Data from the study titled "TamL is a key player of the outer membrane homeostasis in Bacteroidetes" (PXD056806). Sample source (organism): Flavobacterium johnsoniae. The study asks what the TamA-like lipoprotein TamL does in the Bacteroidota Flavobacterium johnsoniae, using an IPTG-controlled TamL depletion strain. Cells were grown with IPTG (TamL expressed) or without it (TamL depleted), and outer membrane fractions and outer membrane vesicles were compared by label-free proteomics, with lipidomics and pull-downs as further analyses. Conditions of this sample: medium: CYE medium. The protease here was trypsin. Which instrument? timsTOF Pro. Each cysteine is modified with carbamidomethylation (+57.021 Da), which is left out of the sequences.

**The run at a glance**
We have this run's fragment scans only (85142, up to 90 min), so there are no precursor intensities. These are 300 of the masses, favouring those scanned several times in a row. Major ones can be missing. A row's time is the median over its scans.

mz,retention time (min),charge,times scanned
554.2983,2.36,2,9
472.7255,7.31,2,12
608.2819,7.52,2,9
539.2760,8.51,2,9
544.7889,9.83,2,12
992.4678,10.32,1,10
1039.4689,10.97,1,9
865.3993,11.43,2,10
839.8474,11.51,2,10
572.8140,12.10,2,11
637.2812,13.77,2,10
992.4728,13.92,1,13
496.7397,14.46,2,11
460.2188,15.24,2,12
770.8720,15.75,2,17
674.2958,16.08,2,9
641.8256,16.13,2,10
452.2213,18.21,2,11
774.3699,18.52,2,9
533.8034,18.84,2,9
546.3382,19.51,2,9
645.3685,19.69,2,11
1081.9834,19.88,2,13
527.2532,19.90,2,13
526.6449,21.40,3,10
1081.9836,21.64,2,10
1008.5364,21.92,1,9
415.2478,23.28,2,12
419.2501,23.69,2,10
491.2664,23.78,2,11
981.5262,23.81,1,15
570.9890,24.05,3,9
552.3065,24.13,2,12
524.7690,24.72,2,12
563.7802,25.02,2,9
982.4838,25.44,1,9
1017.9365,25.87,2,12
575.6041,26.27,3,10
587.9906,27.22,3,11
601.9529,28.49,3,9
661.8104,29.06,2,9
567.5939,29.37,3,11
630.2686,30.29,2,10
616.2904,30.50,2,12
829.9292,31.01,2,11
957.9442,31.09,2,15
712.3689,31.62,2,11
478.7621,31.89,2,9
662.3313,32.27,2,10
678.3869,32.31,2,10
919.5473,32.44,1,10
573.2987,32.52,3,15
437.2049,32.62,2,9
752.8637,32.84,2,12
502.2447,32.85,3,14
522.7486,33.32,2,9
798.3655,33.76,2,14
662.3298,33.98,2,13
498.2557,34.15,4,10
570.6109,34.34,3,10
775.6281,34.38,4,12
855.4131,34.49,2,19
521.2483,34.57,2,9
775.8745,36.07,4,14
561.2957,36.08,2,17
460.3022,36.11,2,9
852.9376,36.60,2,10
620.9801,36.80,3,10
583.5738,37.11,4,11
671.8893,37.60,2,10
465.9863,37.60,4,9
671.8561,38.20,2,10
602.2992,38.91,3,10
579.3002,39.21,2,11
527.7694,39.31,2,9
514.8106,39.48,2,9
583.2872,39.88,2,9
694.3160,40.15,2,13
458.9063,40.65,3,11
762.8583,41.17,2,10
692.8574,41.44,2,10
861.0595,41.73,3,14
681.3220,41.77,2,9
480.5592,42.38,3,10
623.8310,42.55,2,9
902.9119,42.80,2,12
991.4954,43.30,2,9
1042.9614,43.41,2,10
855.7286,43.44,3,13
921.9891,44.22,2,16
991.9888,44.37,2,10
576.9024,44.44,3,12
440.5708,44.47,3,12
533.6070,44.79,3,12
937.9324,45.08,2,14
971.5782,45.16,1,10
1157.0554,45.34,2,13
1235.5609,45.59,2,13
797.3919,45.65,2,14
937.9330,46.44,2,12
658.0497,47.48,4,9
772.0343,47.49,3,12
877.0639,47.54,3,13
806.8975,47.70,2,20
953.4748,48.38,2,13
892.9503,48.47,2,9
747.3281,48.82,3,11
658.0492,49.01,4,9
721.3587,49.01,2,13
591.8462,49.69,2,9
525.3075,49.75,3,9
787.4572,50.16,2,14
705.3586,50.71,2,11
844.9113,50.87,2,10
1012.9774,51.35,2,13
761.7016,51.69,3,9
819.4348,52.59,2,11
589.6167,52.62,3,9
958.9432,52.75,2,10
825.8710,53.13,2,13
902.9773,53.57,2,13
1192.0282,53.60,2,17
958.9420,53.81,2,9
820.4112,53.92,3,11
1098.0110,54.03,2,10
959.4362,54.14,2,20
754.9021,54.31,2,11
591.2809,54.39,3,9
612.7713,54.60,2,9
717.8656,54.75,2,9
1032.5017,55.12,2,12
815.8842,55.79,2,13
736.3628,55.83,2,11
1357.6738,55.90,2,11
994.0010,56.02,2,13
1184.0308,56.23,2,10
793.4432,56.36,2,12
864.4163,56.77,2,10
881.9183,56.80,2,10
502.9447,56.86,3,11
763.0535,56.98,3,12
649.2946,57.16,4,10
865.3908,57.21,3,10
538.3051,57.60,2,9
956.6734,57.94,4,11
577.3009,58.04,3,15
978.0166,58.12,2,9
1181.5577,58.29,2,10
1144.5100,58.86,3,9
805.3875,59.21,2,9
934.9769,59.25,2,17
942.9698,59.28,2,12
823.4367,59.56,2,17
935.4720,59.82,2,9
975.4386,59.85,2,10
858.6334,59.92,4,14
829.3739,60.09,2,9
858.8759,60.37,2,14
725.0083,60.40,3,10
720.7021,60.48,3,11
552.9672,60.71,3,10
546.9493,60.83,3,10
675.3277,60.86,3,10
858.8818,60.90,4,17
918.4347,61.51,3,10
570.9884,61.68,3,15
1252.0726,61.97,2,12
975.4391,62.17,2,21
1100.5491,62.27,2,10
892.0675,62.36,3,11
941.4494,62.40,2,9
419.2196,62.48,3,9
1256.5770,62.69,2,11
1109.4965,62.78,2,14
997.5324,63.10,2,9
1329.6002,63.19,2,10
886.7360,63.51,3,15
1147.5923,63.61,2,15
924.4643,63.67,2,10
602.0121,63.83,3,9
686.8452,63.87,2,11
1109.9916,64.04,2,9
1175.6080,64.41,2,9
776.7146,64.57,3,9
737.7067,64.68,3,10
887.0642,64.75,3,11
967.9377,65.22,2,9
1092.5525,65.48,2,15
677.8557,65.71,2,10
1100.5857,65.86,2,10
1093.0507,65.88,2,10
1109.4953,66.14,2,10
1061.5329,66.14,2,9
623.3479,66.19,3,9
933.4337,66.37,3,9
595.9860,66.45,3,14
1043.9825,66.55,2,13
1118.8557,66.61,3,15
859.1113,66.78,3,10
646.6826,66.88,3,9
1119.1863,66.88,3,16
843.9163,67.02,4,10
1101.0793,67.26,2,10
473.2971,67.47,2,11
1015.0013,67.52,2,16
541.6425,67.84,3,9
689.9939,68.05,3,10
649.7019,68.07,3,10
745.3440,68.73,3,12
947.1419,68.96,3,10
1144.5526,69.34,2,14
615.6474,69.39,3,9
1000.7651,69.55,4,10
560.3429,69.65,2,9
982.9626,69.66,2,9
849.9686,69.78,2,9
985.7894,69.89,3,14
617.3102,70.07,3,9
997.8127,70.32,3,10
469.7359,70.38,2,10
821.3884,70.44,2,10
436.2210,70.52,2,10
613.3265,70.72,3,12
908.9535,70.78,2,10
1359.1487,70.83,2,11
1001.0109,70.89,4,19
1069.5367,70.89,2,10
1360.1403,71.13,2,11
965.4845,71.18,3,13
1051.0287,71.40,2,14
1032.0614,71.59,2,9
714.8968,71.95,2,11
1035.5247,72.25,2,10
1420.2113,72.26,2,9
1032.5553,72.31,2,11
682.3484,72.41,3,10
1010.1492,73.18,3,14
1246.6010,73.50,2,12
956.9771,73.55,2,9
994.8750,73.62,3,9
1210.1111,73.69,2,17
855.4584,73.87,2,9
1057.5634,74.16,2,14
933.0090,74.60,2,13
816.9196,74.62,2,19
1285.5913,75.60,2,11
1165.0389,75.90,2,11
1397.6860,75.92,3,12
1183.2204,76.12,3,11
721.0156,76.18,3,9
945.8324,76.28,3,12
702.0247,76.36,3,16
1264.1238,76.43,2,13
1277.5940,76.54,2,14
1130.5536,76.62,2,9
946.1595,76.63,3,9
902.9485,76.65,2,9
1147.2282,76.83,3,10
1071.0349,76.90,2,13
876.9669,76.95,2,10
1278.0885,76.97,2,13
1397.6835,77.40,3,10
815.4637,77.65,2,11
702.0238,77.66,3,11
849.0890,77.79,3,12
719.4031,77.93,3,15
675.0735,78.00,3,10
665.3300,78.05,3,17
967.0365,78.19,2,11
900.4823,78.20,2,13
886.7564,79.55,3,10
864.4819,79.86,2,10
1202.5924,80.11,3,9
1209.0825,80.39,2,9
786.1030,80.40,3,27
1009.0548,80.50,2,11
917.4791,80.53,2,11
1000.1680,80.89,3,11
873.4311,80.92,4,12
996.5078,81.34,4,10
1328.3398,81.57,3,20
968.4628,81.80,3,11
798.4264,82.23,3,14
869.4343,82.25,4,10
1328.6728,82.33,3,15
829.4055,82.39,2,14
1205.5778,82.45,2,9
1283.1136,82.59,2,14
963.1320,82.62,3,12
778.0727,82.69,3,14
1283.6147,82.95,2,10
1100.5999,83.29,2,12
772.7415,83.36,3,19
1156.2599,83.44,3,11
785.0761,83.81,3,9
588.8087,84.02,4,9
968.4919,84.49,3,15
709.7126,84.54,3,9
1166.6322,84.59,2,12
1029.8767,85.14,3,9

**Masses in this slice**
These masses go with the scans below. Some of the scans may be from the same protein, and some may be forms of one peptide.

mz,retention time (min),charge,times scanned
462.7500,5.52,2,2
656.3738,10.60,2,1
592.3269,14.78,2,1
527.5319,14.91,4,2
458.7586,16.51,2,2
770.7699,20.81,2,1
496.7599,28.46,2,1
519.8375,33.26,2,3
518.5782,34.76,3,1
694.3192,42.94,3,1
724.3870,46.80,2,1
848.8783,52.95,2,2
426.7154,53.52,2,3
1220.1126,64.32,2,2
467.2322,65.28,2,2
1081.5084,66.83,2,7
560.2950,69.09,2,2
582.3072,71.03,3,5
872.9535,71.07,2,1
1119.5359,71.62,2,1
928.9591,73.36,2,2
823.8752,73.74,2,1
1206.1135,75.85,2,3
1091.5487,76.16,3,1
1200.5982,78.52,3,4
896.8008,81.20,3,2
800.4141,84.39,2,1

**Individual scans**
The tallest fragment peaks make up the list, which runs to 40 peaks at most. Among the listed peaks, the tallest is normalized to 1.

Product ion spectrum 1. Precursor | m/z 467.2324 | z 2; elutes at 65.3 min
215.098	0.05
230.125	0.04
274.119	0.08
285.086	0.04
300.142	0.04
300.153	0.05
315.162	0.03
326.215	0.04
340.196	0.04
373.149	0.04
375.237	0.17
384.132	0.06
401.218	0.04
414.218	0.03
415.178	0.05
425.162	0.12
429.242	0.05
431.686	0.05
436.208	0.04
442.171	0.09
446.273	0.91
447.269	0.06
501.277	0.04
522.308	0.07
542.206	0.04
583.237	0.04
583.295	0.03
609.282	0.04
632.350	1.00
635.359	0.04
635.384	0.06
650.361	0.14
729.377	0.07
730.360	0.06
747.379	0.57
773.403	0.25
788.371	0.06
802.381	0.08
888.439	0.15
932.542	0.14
Interpretation: WDWASLR (very high, 99%)
Source protein: Ribonucleoside-diphosphate reductase (SAMN05444388_11141, A0A1M5T9S9)
Interpreted peaks: 375.237 -> y(3), 446.273 -> y(4), 632.350 -> y(5), 747.379 -> y(6), 429.242 -> y(4)-17, 729.377 -> y(6)-18, 730.360 -> y(6)-17, 274.119 -> a(2), 373.149 -> int(DWA)

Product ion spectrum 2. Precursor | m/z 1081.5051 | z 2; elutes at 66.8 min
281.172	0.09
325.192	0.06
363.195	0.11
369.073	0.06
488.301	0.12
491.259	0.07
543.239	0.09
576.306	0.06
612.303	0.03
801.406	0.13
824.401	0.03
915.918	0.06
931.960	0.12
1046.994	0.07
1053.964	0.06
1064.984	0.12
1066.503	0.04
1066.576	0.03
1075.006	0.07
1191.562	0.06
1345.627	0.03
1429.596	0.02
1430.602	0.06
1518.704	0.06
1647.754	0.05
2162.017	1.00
Interpretation: ITTAQDIDNPEYYFQTSR (low, 60%)
Source protein: Organic solvent tolerance protein OstA-like protein (Fjoh_4586, A5FB33), if the peptide is right
Interpreted peaks: 363.195 -> y(3), 491.259 -> y(4), 1647.754 -> y(13), 612.303 -> b(6)-18, 2162.017 -> precursor

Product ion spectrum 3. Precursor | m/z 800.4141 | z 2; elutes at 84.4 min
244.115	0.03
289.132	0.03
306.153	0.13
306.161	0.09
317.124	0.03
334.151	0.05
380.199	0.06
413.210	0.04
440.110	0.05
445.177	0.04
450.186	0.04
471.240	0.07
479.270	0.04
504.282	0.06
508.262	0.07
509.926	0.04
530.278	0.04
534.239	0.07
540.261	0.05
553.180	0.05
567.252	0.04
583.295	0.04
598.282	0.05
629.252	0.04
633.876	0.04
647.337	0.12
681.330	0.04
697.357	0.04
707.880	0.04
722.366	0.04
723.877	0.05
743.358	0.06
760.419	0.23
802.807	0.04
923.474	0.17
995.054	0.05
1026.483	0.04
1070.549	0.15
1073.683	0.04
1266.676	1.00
Interpretation: WFPVFYILTEER (high, 90%)
Source protein: Transcriptional regulator, MarR family with acetyltransferase activity (SAMN05444388_10775, A0A1M5QMD6)
Interpreted peaks: 647.337 -> y(5), 760.419 -> y(6), 923.474 -> y(7), 1070.549 -> y(8), 1266.676 -> y(10), 334.151 -> b(2), 530.278 -> b(4), 306.161 -> a(2)

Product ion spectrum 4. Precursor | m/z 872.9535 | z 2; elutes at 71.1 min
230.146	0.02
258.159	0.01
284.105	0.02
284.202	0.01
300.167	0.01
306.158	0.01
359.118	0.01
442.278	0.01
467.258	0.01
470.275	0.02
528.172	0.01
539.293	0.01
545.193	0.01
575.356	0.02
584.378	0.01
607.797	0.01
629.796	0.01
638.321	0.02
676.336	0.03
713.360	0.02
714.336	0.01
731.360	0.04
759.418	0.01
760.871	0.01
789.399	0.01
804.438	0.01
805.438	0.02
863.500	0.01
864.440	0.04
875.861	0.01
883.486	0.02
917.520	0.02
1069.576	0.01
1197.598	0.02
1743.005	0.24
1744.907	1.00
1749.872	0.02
Interpretation: LGLWNEDLKQEIMR (high, 90%)
Source protein: Ribonucleoside-diphosphate reductase (SAMN05444388_11141, A0A1M5T9S9)
Interpreted peaks: 306.158 -> y(2), 804.438 -> y(6), 917.520 -> y(7), 638.321 -> y(10)(2+), 731.360 -> y(11)(2+), 470.275 -> b(4), 713.360 -> b(6), 442.278 -> a(4), 864.440 -> precursor-17(2+), 1744.907 -> precursor

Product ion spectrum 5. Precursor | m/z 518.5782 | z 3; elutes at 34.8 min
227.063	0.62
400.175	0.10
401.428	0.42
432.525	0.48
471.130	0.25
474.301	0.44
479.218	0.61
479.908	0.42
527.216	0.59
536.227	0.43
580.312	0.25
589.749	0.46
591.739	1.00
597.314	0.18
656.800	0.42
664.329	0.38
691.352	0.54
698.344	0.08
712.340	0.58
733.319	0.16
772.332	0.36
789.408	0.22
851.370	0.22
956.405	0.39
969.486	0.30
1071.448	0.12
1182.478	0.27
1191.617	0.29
Interpretation: QLLQDDEDMYKR (high, 90%)
Source protein: Uncharacterized protein (SAMN05444388_102208, A0A1M5IQ77)
Interpreted peaks: 597.314 -> y(4), 712.340 -> y(5), 956.405 -> y(7), 1071.448 -> y(8), 536.227 -> y(8)(2+), 656.800 -> y(10)(2+), 527.216 -> y(8)-18(2+), 1182.478 -> y(9)-17, 591.739 -> y(9)-17(2+), 580.312 -> b(5)-18

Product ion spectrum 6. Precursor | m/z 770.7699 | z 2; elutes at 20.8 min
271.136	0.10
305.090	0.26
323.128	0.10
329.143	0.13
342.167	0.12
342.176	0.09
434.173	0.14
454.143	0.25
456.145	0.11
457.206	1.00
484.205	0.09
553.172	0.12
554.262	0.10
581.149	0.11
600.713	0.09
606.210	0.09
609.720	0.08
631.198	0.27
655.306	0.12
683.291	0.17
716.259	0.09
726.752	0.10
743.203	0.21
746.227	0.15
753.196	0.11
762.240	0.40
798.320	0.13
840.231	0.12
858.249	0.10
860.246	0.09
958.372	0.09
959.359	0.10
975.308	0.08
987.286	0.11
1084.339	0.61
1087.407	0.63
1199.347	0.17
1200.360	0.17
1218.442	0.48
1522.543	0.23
Interpretation: AQAADPEDCEMCGS (very high, 99%)
Source protein: Ribonucleoside-diphosphate reductase (SAMN05444388_11141, A0A1M5T9S9)
Interpreted peaks: 454.143 -> y(4), 743.203 -> y(6), 858.249 -> y(7), 987.286 -> y(8), 1084.339 -> y(9), 1199.347 -> y(10), 271.136 -> b(3), 342.176 -> b(4), 457.206 -> b(5), 554.262 -> b(6), 683.291 -> b(7), 798.320 -> b(8), 958.372 -> b(9), 1087.407 -> b(10), 1218.442 -> b(11), 305.090 -> y(3)-18, 840.231 -> y(7)-18, 655.306 -> a(7), 581.149 -> int(CEMC), 762.240 -> int(PEDCEM), 1200.360 -> y(10) M+1

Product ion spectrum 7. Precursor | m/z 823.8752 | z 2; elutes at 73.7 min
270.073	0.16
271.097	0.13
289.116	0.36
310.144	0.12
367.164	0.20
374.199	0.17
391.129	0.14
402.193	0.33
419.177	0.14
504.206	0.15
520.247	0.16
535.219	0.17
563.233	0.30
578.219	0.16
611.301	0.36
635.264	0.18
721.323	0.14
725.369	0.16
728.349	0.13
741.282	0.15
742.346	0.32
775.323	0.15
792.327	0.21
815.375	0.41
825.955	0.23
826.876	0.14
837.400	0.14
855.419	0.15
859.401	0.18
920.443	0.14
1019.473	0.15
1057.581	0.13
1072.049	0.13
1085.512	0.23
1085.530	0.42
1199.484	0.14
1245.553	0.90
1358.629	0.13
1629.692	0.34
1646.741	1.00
Interpretation: SSNLCTEIMEFTSK (high, 90%)
Source protein: Ribonucleoside-diphosphate reductase (SAMN05444388_11141, A0A1M5T9S9)
Interpreted peaks: 611.301 -> y(5), 742.346 -> y(6), 855.419 -> y(7), 1085.512 -> y(9), 1245.553 -> y(10), 1358.629 -> y(11), 289.116 -> b(3), 402.193 -> b(4), 792.327 -> b(7), 815.375 -> precursor-17(2+), 1646.741 -> precursor, 391.129 -> int(CTE)

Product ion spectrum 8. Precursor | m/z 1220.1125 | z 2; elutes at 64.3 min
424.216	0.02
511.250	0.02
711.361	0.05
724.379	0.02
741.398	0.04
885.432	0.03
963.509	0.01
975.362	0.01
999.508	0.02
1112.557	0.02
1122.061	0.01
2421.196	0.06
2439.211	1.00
Interpretation: SINQANIGSNLNNTLSSSISYNK (high, 90%)
Source protein: Organic solvent tolerance protein OstA-like protein (Fjoh_4586, A5FB33)
Interpreted peaks: 424.216 -> y(3), 511.250 -> y(4), 711.361 -> y(6), 885.432 -> b(9), 1112.557 -> b(11)

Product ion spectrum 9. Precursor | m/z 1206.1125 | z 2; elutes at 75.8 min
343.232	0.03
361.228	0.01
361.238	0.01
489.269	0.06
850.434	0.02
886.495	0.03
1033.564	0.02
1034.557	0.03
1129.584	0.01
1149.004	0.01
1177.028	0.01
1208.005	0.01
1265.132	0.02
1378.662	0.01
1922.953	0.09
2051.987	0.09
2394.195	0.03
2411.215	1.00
Interpretation: FVIEPTYNDAEVFSTNGLAPVK (high, 90%)
Source protein: WG repeat-containing protein (Fjoh_1108, A5FKY2)
Interpreted peaks: 343.232 -> y(3), 886.495 -> y(9), 1033.564 -> y(10), 1922.953 -> y(18), 2051.987 -> y(19), 489.269 -> b(4), 850.434 -> b(7), 1378.662 -> b(12), 2411.215 -> precursor

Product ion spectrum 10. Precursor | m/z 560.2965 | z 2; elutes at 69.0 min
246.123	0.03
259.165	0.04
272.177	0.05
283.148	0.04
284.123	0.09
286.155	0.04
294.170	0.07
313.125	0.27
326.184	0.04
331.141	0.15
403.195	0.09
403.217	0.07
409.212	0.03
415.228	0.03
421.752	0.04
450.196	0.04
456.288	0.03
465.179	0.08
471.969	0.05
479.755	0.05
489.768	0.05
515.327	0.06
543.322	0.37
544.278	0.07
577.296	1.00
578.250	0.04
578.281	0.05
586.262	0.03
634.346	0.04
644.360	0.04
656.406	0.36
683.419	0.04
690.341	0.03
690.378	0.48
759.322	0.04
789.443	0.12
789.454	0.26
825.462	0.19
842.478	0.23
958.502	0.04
Interpretation: GSWVIPADFK (high, 90%)
Source protein: WG repeat-containing protein (Fjoh_1108, A5FKY2)
Interpreted peaks: 409.212 -> y(3), 577.296 -> y(5), 690.378 -> y(6), 789.454 -> y(7), 331.141 -> b(3), 958.502 -> y(8)-17, 479.755 -> y(8)-17(2+), 313.125 -> b(3)-18, 284.123 -> int(PAD), 286.155 -> int(WV)

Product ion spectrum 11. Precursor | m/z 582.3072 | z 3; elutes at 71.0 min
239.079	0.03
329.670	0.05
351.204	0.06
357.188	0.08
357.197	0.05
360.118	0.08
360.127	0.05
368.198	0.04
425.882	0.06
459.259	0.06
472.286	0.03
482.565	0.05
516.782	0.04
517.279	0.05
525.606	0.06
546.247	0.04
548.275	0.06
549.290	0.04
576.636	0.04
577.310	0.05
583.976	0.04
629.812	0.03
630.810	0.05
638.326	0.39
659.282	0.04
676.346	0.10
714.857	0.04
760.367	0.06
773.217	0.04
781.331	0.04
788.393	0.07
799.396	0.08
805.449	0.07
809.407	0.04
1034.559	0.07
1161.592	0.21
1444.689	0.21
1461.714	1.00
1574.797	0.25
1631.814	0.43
Interpretation: LGLWNEDLKQEIMR (very high, 99%)
Source protein: Ribonucleoside-diphosphate reductase (SAMN05444388_11141, A0A1M5T9S9)
Interpreted peaks: 676.346 -> y(5), 459.259 -> y(7)(2+), 516.782 -> y(8)(2+), 1161.592 -> y(9), 638.326 -> y(10)(2+), 1461.714 -> y(11), 1574.797 -> y(12), 525.606 -> y(12)(3+), 1631.814 -> y(13), 329.670 -> y(5)-18(2+), 629.812 -> y(10)-17(2+), 1444.689 -> y(11)-17, 576.636 -> precursor-17(3+), 517.279 -> y(8)(2+) M+1

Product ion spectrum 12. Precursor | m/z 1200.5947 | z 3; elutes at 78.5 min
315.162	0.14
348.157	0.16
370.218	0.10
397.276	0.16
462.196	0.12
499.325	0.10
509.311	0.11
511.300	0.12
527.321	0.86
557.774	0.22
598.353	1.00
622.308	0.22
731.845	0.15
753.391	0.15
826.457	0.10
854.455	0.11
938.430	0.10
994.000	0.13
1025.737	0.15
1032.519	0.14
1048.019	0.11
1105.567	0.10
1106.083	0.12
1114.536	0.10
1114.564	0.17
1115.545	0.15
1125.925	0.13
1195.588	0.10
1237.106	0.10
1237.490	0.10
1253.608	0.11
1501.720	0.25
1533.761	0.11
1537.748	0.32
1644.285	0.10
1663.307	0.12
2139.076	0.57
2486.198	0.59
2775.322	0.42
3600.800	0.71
Interpretation: NSLLVAPMPTASTSQILGNNEAFEPYTSNIYTR (high, 90%)
Source protein: Ribonucleoside-diphosphate reductase (SAMN05444388_11141, A0A1M5T9S9)
Interpreted peaks: 753.391 -> y(6), 1114.564 -> y(9), 557.774 -> y(9)(2+), 622.308 -> y(10)(2+), 938.430 -> y(16)(2+), 1115.545 -> y(19)(2+), 1501.720 -> y(27)(2+), 315.162 -> b(3), 527.321 -> b(5), 598.353 -> b(6), 826.457 -> b(8), 2139.076 -> b(21), 2486.198 -> b(24), 509.311 -> b(5)-18, 499.325 -> a(5), 348.157 -> int(EAF)

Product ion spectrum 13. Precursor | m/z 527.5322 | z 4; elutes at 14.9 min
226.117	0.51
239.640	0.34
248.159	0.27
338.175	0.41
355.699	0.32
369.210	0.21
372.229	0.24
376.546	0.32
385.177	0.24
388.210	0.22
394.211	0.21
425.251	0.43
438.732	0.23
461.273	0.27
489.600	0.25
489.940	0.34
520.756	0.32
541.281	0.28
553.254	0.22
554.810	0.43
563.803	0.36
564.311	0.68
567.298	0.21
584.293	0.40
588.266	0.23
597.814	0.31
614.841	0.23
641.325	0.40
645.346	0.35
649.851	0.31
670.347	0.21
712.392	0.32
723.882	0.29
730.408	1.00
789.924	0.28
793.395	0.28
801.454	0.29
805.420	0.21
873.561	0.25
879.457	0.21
Interpretation: SAEKPQPAATPVEAPKQETK (high, 90%)
Source protein: WG repeat-containing protein (Fjoh_1108, A5FKY2)
Interpreted peaks: 248.159 -> y(2), 730.408 -> y(6), 563.803 -> y(10)(2+), 649.851 -> y(12)(2+), 489.600 -> y(14)(3+), 641.325 -> b(6), 712.392 -> y(6)-18, 369.210 -> int(ATPV), 394.211 -> int(PQPA), 425.251 -> int(APKQ)

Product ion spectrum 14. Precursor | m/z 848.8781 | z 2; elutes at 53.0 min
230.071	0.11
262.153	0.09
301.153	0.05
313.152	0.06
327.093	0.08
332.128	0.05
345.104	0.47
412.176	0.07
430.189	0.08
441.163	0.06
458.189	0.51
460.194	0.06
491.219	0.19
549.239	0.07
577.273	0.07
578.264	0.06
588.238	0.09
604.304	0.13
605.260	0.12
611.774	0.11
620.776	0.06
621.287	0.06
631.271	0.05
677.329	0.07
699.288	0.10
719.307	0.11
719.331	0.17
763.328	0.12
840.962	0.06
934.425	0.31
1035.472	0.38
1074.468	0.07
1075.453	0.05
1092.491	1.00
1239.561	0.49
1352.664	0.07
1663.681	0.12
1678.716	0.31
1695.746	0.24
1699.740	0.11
Interpretation: NDDLFGTNTDLNDSR (very high, 99%)
Source protein: Organic solvent tolerance protein OstA-like protein (Fjoh_4586, A5FB33)
Interpreted peaks: 262.153 -> y(2), 491.219 -> y(4), 604.304 -> y(5), 719.331 -> y(6), 934.425 -> y(8), 1035.472 -> y(9), 1092.491 -> y(10), 1239.561 -> y(11), 345.104 -> b(3), 458.189 -> b(4), 605.260 -> b(5), 763.328 -> b(7), 611.774 -> y(11)-17(2+), 327.093 -> b(3)-18, 441.163 -> b(4)-17, 588.238 -> b(5)-17

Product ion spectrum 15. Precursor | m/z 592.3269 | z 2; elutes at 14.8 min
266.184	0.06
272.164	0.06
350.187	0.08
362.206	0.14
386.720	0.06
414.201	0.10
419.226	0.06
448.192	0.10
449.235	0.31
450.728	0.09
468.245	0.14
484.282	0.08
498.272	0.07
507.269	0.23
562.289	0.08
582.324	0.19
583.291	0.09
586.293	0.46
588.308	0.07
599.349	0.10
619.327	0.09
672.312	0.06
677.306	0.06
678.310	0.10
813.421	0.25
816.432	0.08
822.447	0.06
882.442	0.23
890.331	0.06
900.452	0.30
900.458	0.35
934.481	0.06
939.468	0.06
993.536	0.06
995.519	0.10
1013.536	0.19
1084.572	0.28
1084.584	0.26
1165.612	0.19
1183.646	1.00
Interpretation: VAISNLHSNTK (very high, 99%)
Source protein: Ribonucleoside-diphosphate reductase (SAMN05444388_11141, A0A1M5T9S9)
Interpreted peaks: 362.206 -> y(3), 449.235 -> y(4), 586.293 -> y(5), 813.421 -> y(7), 900.452 -> y(8), 450.728 -> y(8)(2+), 1013.536 -> y(9), 507.269 -> y(9)(2+), 1084.572 -> y(10), 822.447 -> b(8), 882.442 -> y(8)-18, 995.519 -> y(9)-18, 498.272 -> y(9)-18(2+), 266.184 -> b(3)-18, 468.245 -> b(5)-17, 1183.646 -> precursor

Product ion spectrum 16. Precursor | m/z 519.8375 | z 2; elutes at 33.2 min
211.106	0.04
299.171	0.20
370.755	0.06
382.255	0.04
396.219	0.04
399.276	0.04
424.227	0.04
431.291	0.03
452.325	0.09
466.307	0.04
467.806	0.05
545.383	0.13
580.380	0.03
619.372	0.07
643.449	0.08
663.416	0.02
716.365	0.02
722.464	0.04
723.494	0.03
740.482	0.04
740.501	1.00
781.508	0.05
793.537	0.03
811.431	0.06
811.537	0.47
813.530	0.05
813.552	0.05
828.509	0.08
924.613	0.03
Interpretation: NLAPVLVGKK (very high, 99%)
Source protein: WG repeat-containing protein (Fjoh_1108, A5FKY2)
Interpreted peaks: 431.291 -> y(4), 643.449 -> y(6), 740.501 -> y(7), 370.755 -> y(7)(2+), 811.537 -> y(8), 924.613 -> y(9), 299.171 -> b(3), 396.219 -> b(4), 211.106 -> b(2)-17

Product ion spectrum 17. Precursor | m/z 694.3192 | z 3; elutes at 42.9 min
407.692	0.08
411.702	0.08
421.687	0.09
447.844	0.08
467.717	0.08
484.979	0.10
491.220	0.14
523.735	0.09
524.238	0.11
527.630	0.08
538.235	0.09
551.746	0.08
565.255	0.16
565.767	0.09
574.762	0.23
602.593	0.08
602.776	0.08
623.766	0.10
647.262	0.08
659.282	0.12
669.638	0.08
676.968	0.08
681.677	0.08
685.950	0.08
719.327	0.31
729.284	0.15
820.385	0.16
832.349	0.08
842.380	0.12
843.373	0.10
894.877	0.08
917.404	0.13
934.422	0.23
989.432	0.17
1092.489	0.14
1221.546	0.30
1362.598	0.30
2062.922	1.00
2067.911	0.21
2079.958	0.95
Relative to scan 14, this peptide measures about 384.19 Da heavier. The peaks in common include that scan's y(4), y(6), y(8) and y(10). Moved by the same mass: scan 14's b(3) to 729.284 (b(7) here), b(4) to 842.380 (b(8) here), b(5) to 989.432 (b(9) here).
Interpretation: NGGRNDDLFGTNTDLNDSR (high, 90%)
Source protein: Organic solvent tolerance protein OstA-like protein (Fjoh_4586, A5FB33)
Interpreted peaks: 491.220 -> y(4), 719.327 -> y(6), 820.385 -> y(7), 934.422 -> y(8), 467.717 -> y(8)(2+), 1092.489 -> y(10), 729.284 -> b(7), 842.380 -> b(8), 421.687 -> b(8)(2+), 989.432 -> b(9), 523.735 -> b(10)(2+), 1362.598 -> b(13), 917.404 -> y(8)-17, 538.235 -> y(10)-17(2+), 1221.546 -> y(11)-18, 565.255 -> b(11)-18(2+), 524.238 -> b(10)(2+) M+1

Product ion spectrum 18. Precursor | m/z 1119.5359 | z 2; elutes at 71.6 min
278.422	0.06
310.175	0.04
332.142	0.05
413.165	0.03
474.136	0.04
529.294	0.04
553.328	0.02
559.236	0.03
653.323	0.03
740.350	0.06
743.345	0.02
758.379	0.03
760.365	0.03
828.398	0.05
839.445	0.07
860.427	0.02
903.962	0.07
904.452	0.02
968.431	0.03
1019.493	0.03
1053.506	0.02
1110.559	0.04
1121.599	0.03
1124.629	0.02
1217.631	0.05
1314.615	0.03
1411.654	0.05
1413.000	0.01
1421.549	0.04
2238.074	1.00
Interpretation: EETAPSLVQETEAISVEDYK (high, 90%)
Source protein: Ribonucleoside-diphosphate reductase (SAMN05444388_11141, A0A1M5T9S9)
Interpreted peaks: 310.175 -> y(2), 653.323 -> y(5), 740.350 -> y(6), 1053.506 -> y(9), 1411.654 -> y(12), 904.452 -> y(16)(2+), 1314.615 -> b(12), 413.165 -> b(4)-18, 332.142 -> a(3), 2238.074 -> precursor

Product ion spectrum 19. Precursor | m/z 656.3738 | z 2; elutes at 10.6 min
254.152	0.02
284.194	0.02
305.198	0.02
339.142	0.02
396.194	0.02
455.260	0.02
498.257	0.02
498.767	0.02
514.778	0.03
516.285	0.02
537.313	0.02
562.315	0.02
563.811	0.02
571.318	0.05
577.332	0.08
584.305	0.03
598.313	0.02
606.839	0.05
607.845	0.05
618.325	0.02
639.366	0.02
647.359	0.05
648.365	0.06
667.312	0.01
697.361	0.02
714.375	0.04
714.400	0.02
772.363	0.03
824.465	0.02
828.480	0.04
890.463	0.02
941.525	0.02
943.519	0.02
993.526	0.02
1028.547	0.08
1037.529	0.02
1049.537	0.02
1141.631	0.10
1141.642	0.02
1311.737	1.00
Against scan 15, this peptide measures about 128.09 Da heavier. Shifted by that mass, divided by the ion's charge: that scan's y(4) to 577.332 (y(5) here), y(5) to 714.400 (y(6) here), y(7) to 941.525 (y(8) here), y(8) to 1028.547 (y(9) here), y(8)(2+) to 514.778 (y(9)(2+) here).
Interpretation: VAISNLHSNTKK (very high, 99%)
Source protein: Ribonucleoside-diphosphate reductase (SAMN05444388_11141, A0A1M5T9S9)
Interpreted peaks: 577.332 -> y(5), 714.400 -> y(6), 941.525 -> y(8), 1028.547 -> y(9), 514.778 -> y(9)(2+), 1141.631 -> y(10), 571.318 -> y(10)(2+), 606.839 -> y(11)(2+), 284.194 -> b(3), 1037.529 -> b(10), 697.361 -> y(6)-17, 562.315 -> y(10)-18(2+), 647.359 -> precursor-18(2+), 1311.737 -> precursor, 339.142 -> int(HSN)

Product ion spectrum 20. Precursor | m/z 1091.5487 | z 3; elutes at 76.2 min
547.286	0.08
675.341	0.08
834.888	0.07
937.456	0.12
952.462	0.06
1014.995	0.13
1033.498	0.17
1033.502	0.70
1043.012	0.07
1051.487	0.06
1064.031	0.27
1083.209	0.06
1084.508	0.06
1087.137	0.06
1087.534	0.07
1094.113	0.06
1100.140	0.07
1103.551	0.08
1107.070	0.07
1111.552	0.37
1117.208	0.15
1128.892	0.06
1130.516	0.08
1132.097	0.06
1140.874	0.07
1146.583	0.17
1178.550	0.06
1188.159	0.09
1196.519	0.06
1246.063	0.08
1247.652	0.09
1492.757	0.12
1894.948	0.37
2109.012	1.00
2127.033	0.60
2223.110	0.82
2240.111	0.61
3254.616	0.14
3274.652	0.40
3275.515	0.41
Interpretation: ISLSATHQQNTQTEEILMTLPNFQGSIDR (high, 90%)
Source protein: Organic solvent tolerance protein OstA-like protein (Fjoh_4586, A5FB33)
Interpreted peaks: 547.286 -> y(5), 675.341 -> y(6), 1033.502 -> y(9), 1146.583 -> y(10), 1247.652 -> y(11), 834.888 -> b(15)(2+), 1894.948 -> b(17), 2127.033 -> b(19), 1064.031 -> b(19)(2+), 2240.111 -> b(20), 2109.012 -> b(19)-18, 2223.110 -> b(20)-17, 1111.552 -> b(20)-18(2+)

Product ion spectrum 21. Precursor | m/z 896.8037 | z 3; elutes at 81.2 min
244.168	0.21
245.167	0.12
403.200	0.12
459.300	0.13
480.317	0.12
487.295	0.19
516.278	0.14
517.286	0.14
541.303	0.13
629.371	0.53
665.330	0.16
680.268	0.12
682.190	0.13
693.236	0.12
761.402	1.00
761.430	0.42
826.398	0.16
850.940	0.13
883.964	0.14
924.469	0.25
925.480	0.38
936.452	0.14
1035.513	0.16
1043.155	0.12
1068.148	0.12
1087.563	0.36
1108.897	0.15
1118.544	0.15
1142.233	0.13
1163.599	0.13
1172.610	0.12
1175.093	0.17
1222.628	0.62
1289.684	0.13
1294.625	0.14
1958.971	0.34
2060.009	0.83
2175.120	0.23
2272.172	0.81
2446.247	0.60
Interpretation: LMTAVITDDASKIYELYGVDFVPK (high, 90%)
Source protein: Transcriptional regulator, MarR family with acetyltransferase activity (SAMN05444388_10775, A0A1M5QMD6)
Interpreted peaks: 244.168 -> y(2), 761.430 -> y(7), 924.469 -> y(8), 665.330 -> y(11)(2+), 1958.971 -> y(17), 2060.009 -> y(18), 2272.172 -> y(20), 1222.628 -> y(22)(2+), 516.278 -> b(5), 629.371 -> b(6), 1118.544 -> b(11), 1163.599 -> y(21)-17(2+), 403.200 -> int(MTAV)

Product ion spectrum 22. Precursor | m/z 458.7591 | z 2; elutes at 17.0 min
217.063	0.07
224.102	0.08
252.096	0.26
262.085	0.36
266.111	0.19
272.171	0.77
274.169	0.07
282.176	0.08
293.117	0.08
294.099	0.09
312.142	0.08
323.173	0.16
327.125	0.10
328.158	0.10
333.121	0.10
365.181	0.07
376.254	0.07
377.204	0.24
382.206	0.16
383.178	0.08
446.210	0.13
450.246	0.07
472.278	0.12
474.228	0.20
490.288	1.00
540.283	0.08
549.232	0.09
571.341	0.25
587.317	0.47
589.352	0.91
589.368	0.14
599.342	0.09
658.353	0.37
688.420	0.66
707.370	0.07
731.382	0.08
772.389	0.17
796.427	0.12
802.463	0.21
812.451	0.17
Interpretation: NNVVLTEK (very high, 99%)
Source protein: Transcriptional regulator, MarR family with acetyltransferase activity (SAMN05444388_10775, A0A1M5QMD6)
Interpreted peaks: 377.204 -> y(3), 490.288 -> y(4), 589.352 -> y(5), 688.420 -> y(6), 802.463 -> y(7), 328.158 -> b(3), 472.278 -> y(4)-18, 571.341 -> y(5)-18, 450.246 -> precursor-17(2+)

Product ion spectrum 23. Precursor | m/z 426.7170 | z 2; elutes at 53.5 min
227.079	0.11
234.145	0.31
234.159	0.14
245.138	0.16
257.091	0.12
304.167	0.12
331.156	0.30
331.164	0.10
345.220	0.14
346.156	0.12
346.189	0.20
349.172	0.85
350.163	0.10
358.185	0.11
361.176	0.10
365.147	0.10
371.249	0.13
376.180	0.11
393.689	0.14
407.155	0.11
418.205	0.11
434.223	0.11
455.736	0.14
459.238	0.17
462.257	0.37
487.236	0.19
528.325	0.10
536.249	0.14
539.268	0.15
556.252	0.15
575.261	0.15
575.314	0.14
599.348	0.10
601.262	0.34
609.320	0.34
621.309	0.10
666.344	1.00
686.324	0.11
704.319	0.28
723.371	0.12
Interpretation: WGFIDSK (very high, 99%)
Source protein: WG repeat-containing protein (Fjoh_1108, A5FKY2)
Interpreted peaks: 234.145 -> y(2), 349.172 -> y(3), 462.257 -> y(4), 609.320 -> y(5), 666.344 -> y(6), 331.164 -> y(3)-18, 418.205 -> precursor-17(2+)

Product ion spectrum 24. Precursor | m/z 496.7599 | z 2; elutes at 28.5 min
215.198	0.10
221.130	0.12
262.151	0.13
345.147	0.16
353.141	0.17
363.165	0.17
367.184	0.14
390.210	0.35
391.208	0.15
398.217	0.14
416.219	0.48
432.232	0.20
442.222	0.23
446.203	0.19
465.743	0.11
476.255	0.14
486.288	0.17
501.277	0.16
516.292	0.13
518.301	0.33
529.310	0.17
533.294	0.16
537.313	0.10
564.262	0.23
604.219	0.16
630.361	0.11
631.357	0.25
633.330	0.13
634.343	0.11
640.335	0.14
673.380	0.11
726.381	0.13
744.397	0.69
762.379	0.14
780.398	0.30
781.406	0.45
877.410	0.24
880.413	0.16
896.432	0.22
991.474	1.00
Interpretation: TFNTIPGSR (very high, 99%)
Source protein: Organic solvent tolerance protein OstA-like protein (Fjoh_4586, A5FB33)
Interpreted peaks: 262.151 -> y(2), 416.219 -> y(4), 529.310 -> y(5), 630.361 -> y(6), 744.397 -> y(7), 363.165 -> b(3), 398.217 -> y(4)-18, 726.381 -> y(7)-18, 446.203 -> b(4)-18, 221.130 -> a(2)

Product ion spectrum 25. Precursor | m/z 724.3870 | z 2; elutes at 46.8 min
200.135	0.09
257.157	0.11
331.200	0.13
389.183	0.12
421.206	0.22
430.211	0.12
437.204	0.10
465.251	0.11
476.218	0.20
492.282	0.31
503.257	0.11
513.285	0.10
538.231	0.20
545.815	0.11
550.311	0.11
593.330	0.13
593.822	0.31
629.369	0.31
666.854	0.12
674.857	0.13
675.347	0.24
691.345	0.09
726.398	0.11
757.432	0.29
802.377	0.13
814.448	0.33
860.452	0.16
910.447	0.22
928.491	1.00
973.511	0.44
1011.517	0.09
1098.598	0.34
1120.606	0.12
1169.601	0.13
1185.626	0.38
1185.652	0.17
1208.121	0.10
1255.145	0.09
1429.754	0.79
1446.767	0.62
Interpretation: VYSGINGQLNNIR (very high, 99%)
Source protein: Uncharacterized protein (SAMN05444388_102208, A0A1M5IQ77)
Interpreted peaks: 629.369 -> y(5), 757.432 -> y(6), 814.448 -> y(7), 928.491 -> y(8), 1098.598 -> y(10), 1185.626 -> y(11), 593.330 -> y(11)(2+), 674.857 -> y(12)(2+), 691.345 -> b(7), 389.183 -> b(4)-18, 802.377 -> b(8)-17, 421.206 -> int(YSGI)

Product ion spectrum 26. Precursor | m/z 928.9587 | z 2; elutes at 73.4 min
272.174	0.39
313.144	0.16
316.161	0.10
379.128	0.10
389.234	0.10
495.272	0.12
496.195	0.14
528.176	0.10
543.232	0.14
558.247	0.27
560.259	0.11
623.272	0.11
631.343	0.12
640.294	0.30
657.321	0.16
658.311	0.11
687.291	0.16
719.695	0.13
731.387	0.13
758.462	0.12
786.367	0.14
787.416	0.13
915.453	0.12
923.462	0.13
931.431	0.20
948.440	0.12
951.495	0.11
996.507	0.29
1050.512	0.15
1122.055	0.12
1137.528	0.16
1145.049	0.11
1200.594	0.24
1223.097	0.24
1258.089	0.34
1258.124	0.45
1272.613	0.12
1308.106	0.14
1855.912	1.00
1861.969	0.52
Interpretation: ENSNIVGFSLSNTFEAK (high, 90%)
Source protein: Organic solvent tolerance protein OstA-like protein (Fjoh_4586, A5FB33)
Interpreted peaks: 996.507 -> y(9), 1200.594 -> y(11), 558.247 -> b(5), 657.321 -> b(6), 948.440 -> b(9), 640.294 -> b(6)-17, 931.431 -> b(9)-17

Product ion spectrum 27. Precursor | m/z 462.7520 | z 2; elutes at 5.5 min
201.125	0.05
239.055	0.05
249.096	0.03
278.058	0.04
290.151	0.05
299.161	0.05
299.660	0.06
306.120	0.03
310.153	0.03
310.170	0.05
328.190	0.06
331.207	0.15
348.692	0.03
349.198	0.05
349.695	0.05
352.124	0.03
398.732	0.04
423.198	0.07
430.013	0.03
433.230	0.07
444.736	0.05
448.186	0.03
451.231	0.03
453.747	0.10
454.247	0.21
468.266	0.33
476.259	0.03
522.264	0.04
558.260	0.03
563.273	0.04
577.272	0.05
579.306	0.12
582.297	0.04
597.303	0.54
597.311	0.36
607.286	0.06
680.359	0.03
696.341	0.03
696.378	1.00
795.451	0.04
Interpretation: EVVEHGVR (high, 90%)
Source protein: Ribonucleoside-diphosphate reductase (SAMN05444388_11141, A0A1M5T9S9)
Interpreted peaks: 331.207 -> y(3), 468.266 -> y(4), 597.311 -> y(5), 299.161 -> y(5)(2+), 696.378 -> y(6), 348.692 -> y(6)(2+), 795.451 -> y(7), 328.190 -> b(3), 579.306 -> y(5)-18, 290.151 -> y(5)-18(2+), 310.170 -> b(3)-18, 201.125 -> a(2), 453.747 -> precursor-18(2+), 423.198 -> int(VEHG)

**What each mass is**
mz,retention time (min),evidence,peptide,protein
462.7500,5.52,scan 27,EVVEHGVR,Ribonucleoside-diphosphate reductase (A0A1M5T9S9)
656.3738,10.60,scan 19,VAISNLHSNTKK,Ribonucleoside-diphosphate reductase (A0A1M5T9S9)
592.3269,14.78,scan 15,VAISNLHSNTK,Ribonucleoside-diphosphate reductase (A0A1M5T9S9)
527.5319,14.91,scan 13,SAEKPQPAATPVEAPKQETK,WG repeat-containing protein (A5FKY2)
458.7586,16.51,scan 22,NNVVLTEK,"Transcriptional regulator, MarR family with acetyltransferase activity (A0A1M5QMD6)"
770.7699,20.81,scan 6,AQAADPEDCEMCGS,Ribonucleoside-diphosphate reductase (A0A1M5T9S9)
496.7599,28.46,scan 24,TFNTIPGSR,Organic solvent tolerance protein OstA-like protein (A5FB33)
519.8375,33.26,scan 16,NLAPVLVGKK,WG repeat-containing protein (A5FKY2)
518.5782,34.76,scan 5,QLLQDDEDMYKR,Uncharacterized protein (A0A1M5IQ77)
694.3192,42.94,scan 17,NGGRNDDLFGTNTDLNDSR,Organic solvent tolerance protein OstA-like protein (A5FB33)
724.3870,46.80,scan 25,VYSGINGQLNNIR,Uncharacterized protein (A0A1M5IQ77)
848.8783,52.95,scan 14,NDDLFGTNTDLNDSR,Organic solvent tolerance protein OstA-like protein (A5FB33)
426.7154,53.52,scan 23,WGFIDSK,WG repeat-containing protein (A5FKY2)
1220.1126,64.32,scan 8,SINQANIGSNLNNTLSSSISYNK,Organic solvent tolerance protein OstA-like protein (A5FB33)
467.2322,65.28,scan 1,WDWASLR,Ribonucleoside-diphosphate reductase (A0A1M5T9S9)
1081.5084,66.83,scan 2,ITTAQDIDNPEYYFQTSR (uncertain),"Organic solvent tolerance protein OstA-like protein (A5FB33), if the peptide is right"
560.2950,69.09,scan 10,GSWVIPADFK,WG repeat-containing protein (A5FKY2)
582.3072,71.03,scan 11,LGLWNEDLKQEIMR,Ribonucleoside-diphosphate reductase (A0A1M5T9S9)
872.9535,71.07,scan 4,LGLWNEDLKQEIMR,Ribonucleoside-diphosphate reductase (A0A1M5T9S9)
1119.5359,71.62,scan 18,EETAPSLVQETEAISVEDYK,Ribonucleoside-diphosphate reductase (A0A1M5T9S9)
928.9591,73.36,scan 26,ENSNIVGFSLSNTFEAK,Organic solvent tolerance protein OstA-like protein (A5FB33)
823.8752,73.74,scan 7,SSNLCTEIMEFTSK,Ribonucleoside-diphosphate reductase (A0A1M5T9S9)
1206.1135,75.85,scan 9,FVIEPTYNDAEVFSTNGLAPVK,WG repeat-containing protein (A5FKY2)
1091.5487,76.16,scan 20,ISLSATHQQNTQTEEILMTLPNFQGSIDR,Organic solvent tolerance protein OstA-like protein (A5FB33)
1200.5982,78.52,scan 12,NSLLVAPMPTASTSQILGNNEAFEPYTSNIYTR,Ribonucleoside-diphosphate reductase (A0A1M5T9S9)
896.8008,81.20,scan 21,LMTAVITDDASKIYELYGVDFVPK,"Transcriptional regulator, MarR family with acetyltransferase activity (A0A1M5QMD6)"
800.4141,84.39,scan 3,WFPVFYILTEER,"Transcriptional regulator, MarR family with acetyltransferase activity (A0A1M5QMD6)"

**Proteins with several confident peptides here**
- Scans 1, 4, 6, 7, 11, 12, 15, 18, 19 and 27: 9 peptides of Ribonucleoside-diphosphate reductase (SAMN05444388_11141, A0A1M5T9S9). These scans cover residues 80-91, 424-437, 580-586, 588-628, 649-662, 759-778 and 784-797 of its 797 residues.
- Scans 3, 21 and 22: 3 peptides of Transcriptional regulator, MarR family with acetyltransferase activity (SAMN05444388_10775, A0A1M5QMD6). These scans cover residues 18-53 and 95-102 of its 294 residues.
- Scans 5 and 25: 2 peptides of Uncharacterized protein (SAMN05444388_102208, A0A1M5IQ77). These scans cover residues 64-75 and 80-92 of its 323 residues.
- Scans 8, 14, 17, 20, 24 and 26: 6 peptides of Organic solvent tolerance protein OstA-like protein (Fjoh_4586, A5FB33). These scans cover residues 401-461, 644-660 and 775-793 of its 922 residues. Scan 2 may belong here too.
- Scans 9, 10, 13, 16 and 23: 5 peptides of WG repeat-containing protein (Fjoh_1108, A5FKY2). These scans cover residues 64-80, 258-267, 277-298 and 372-391 of its 409 residues.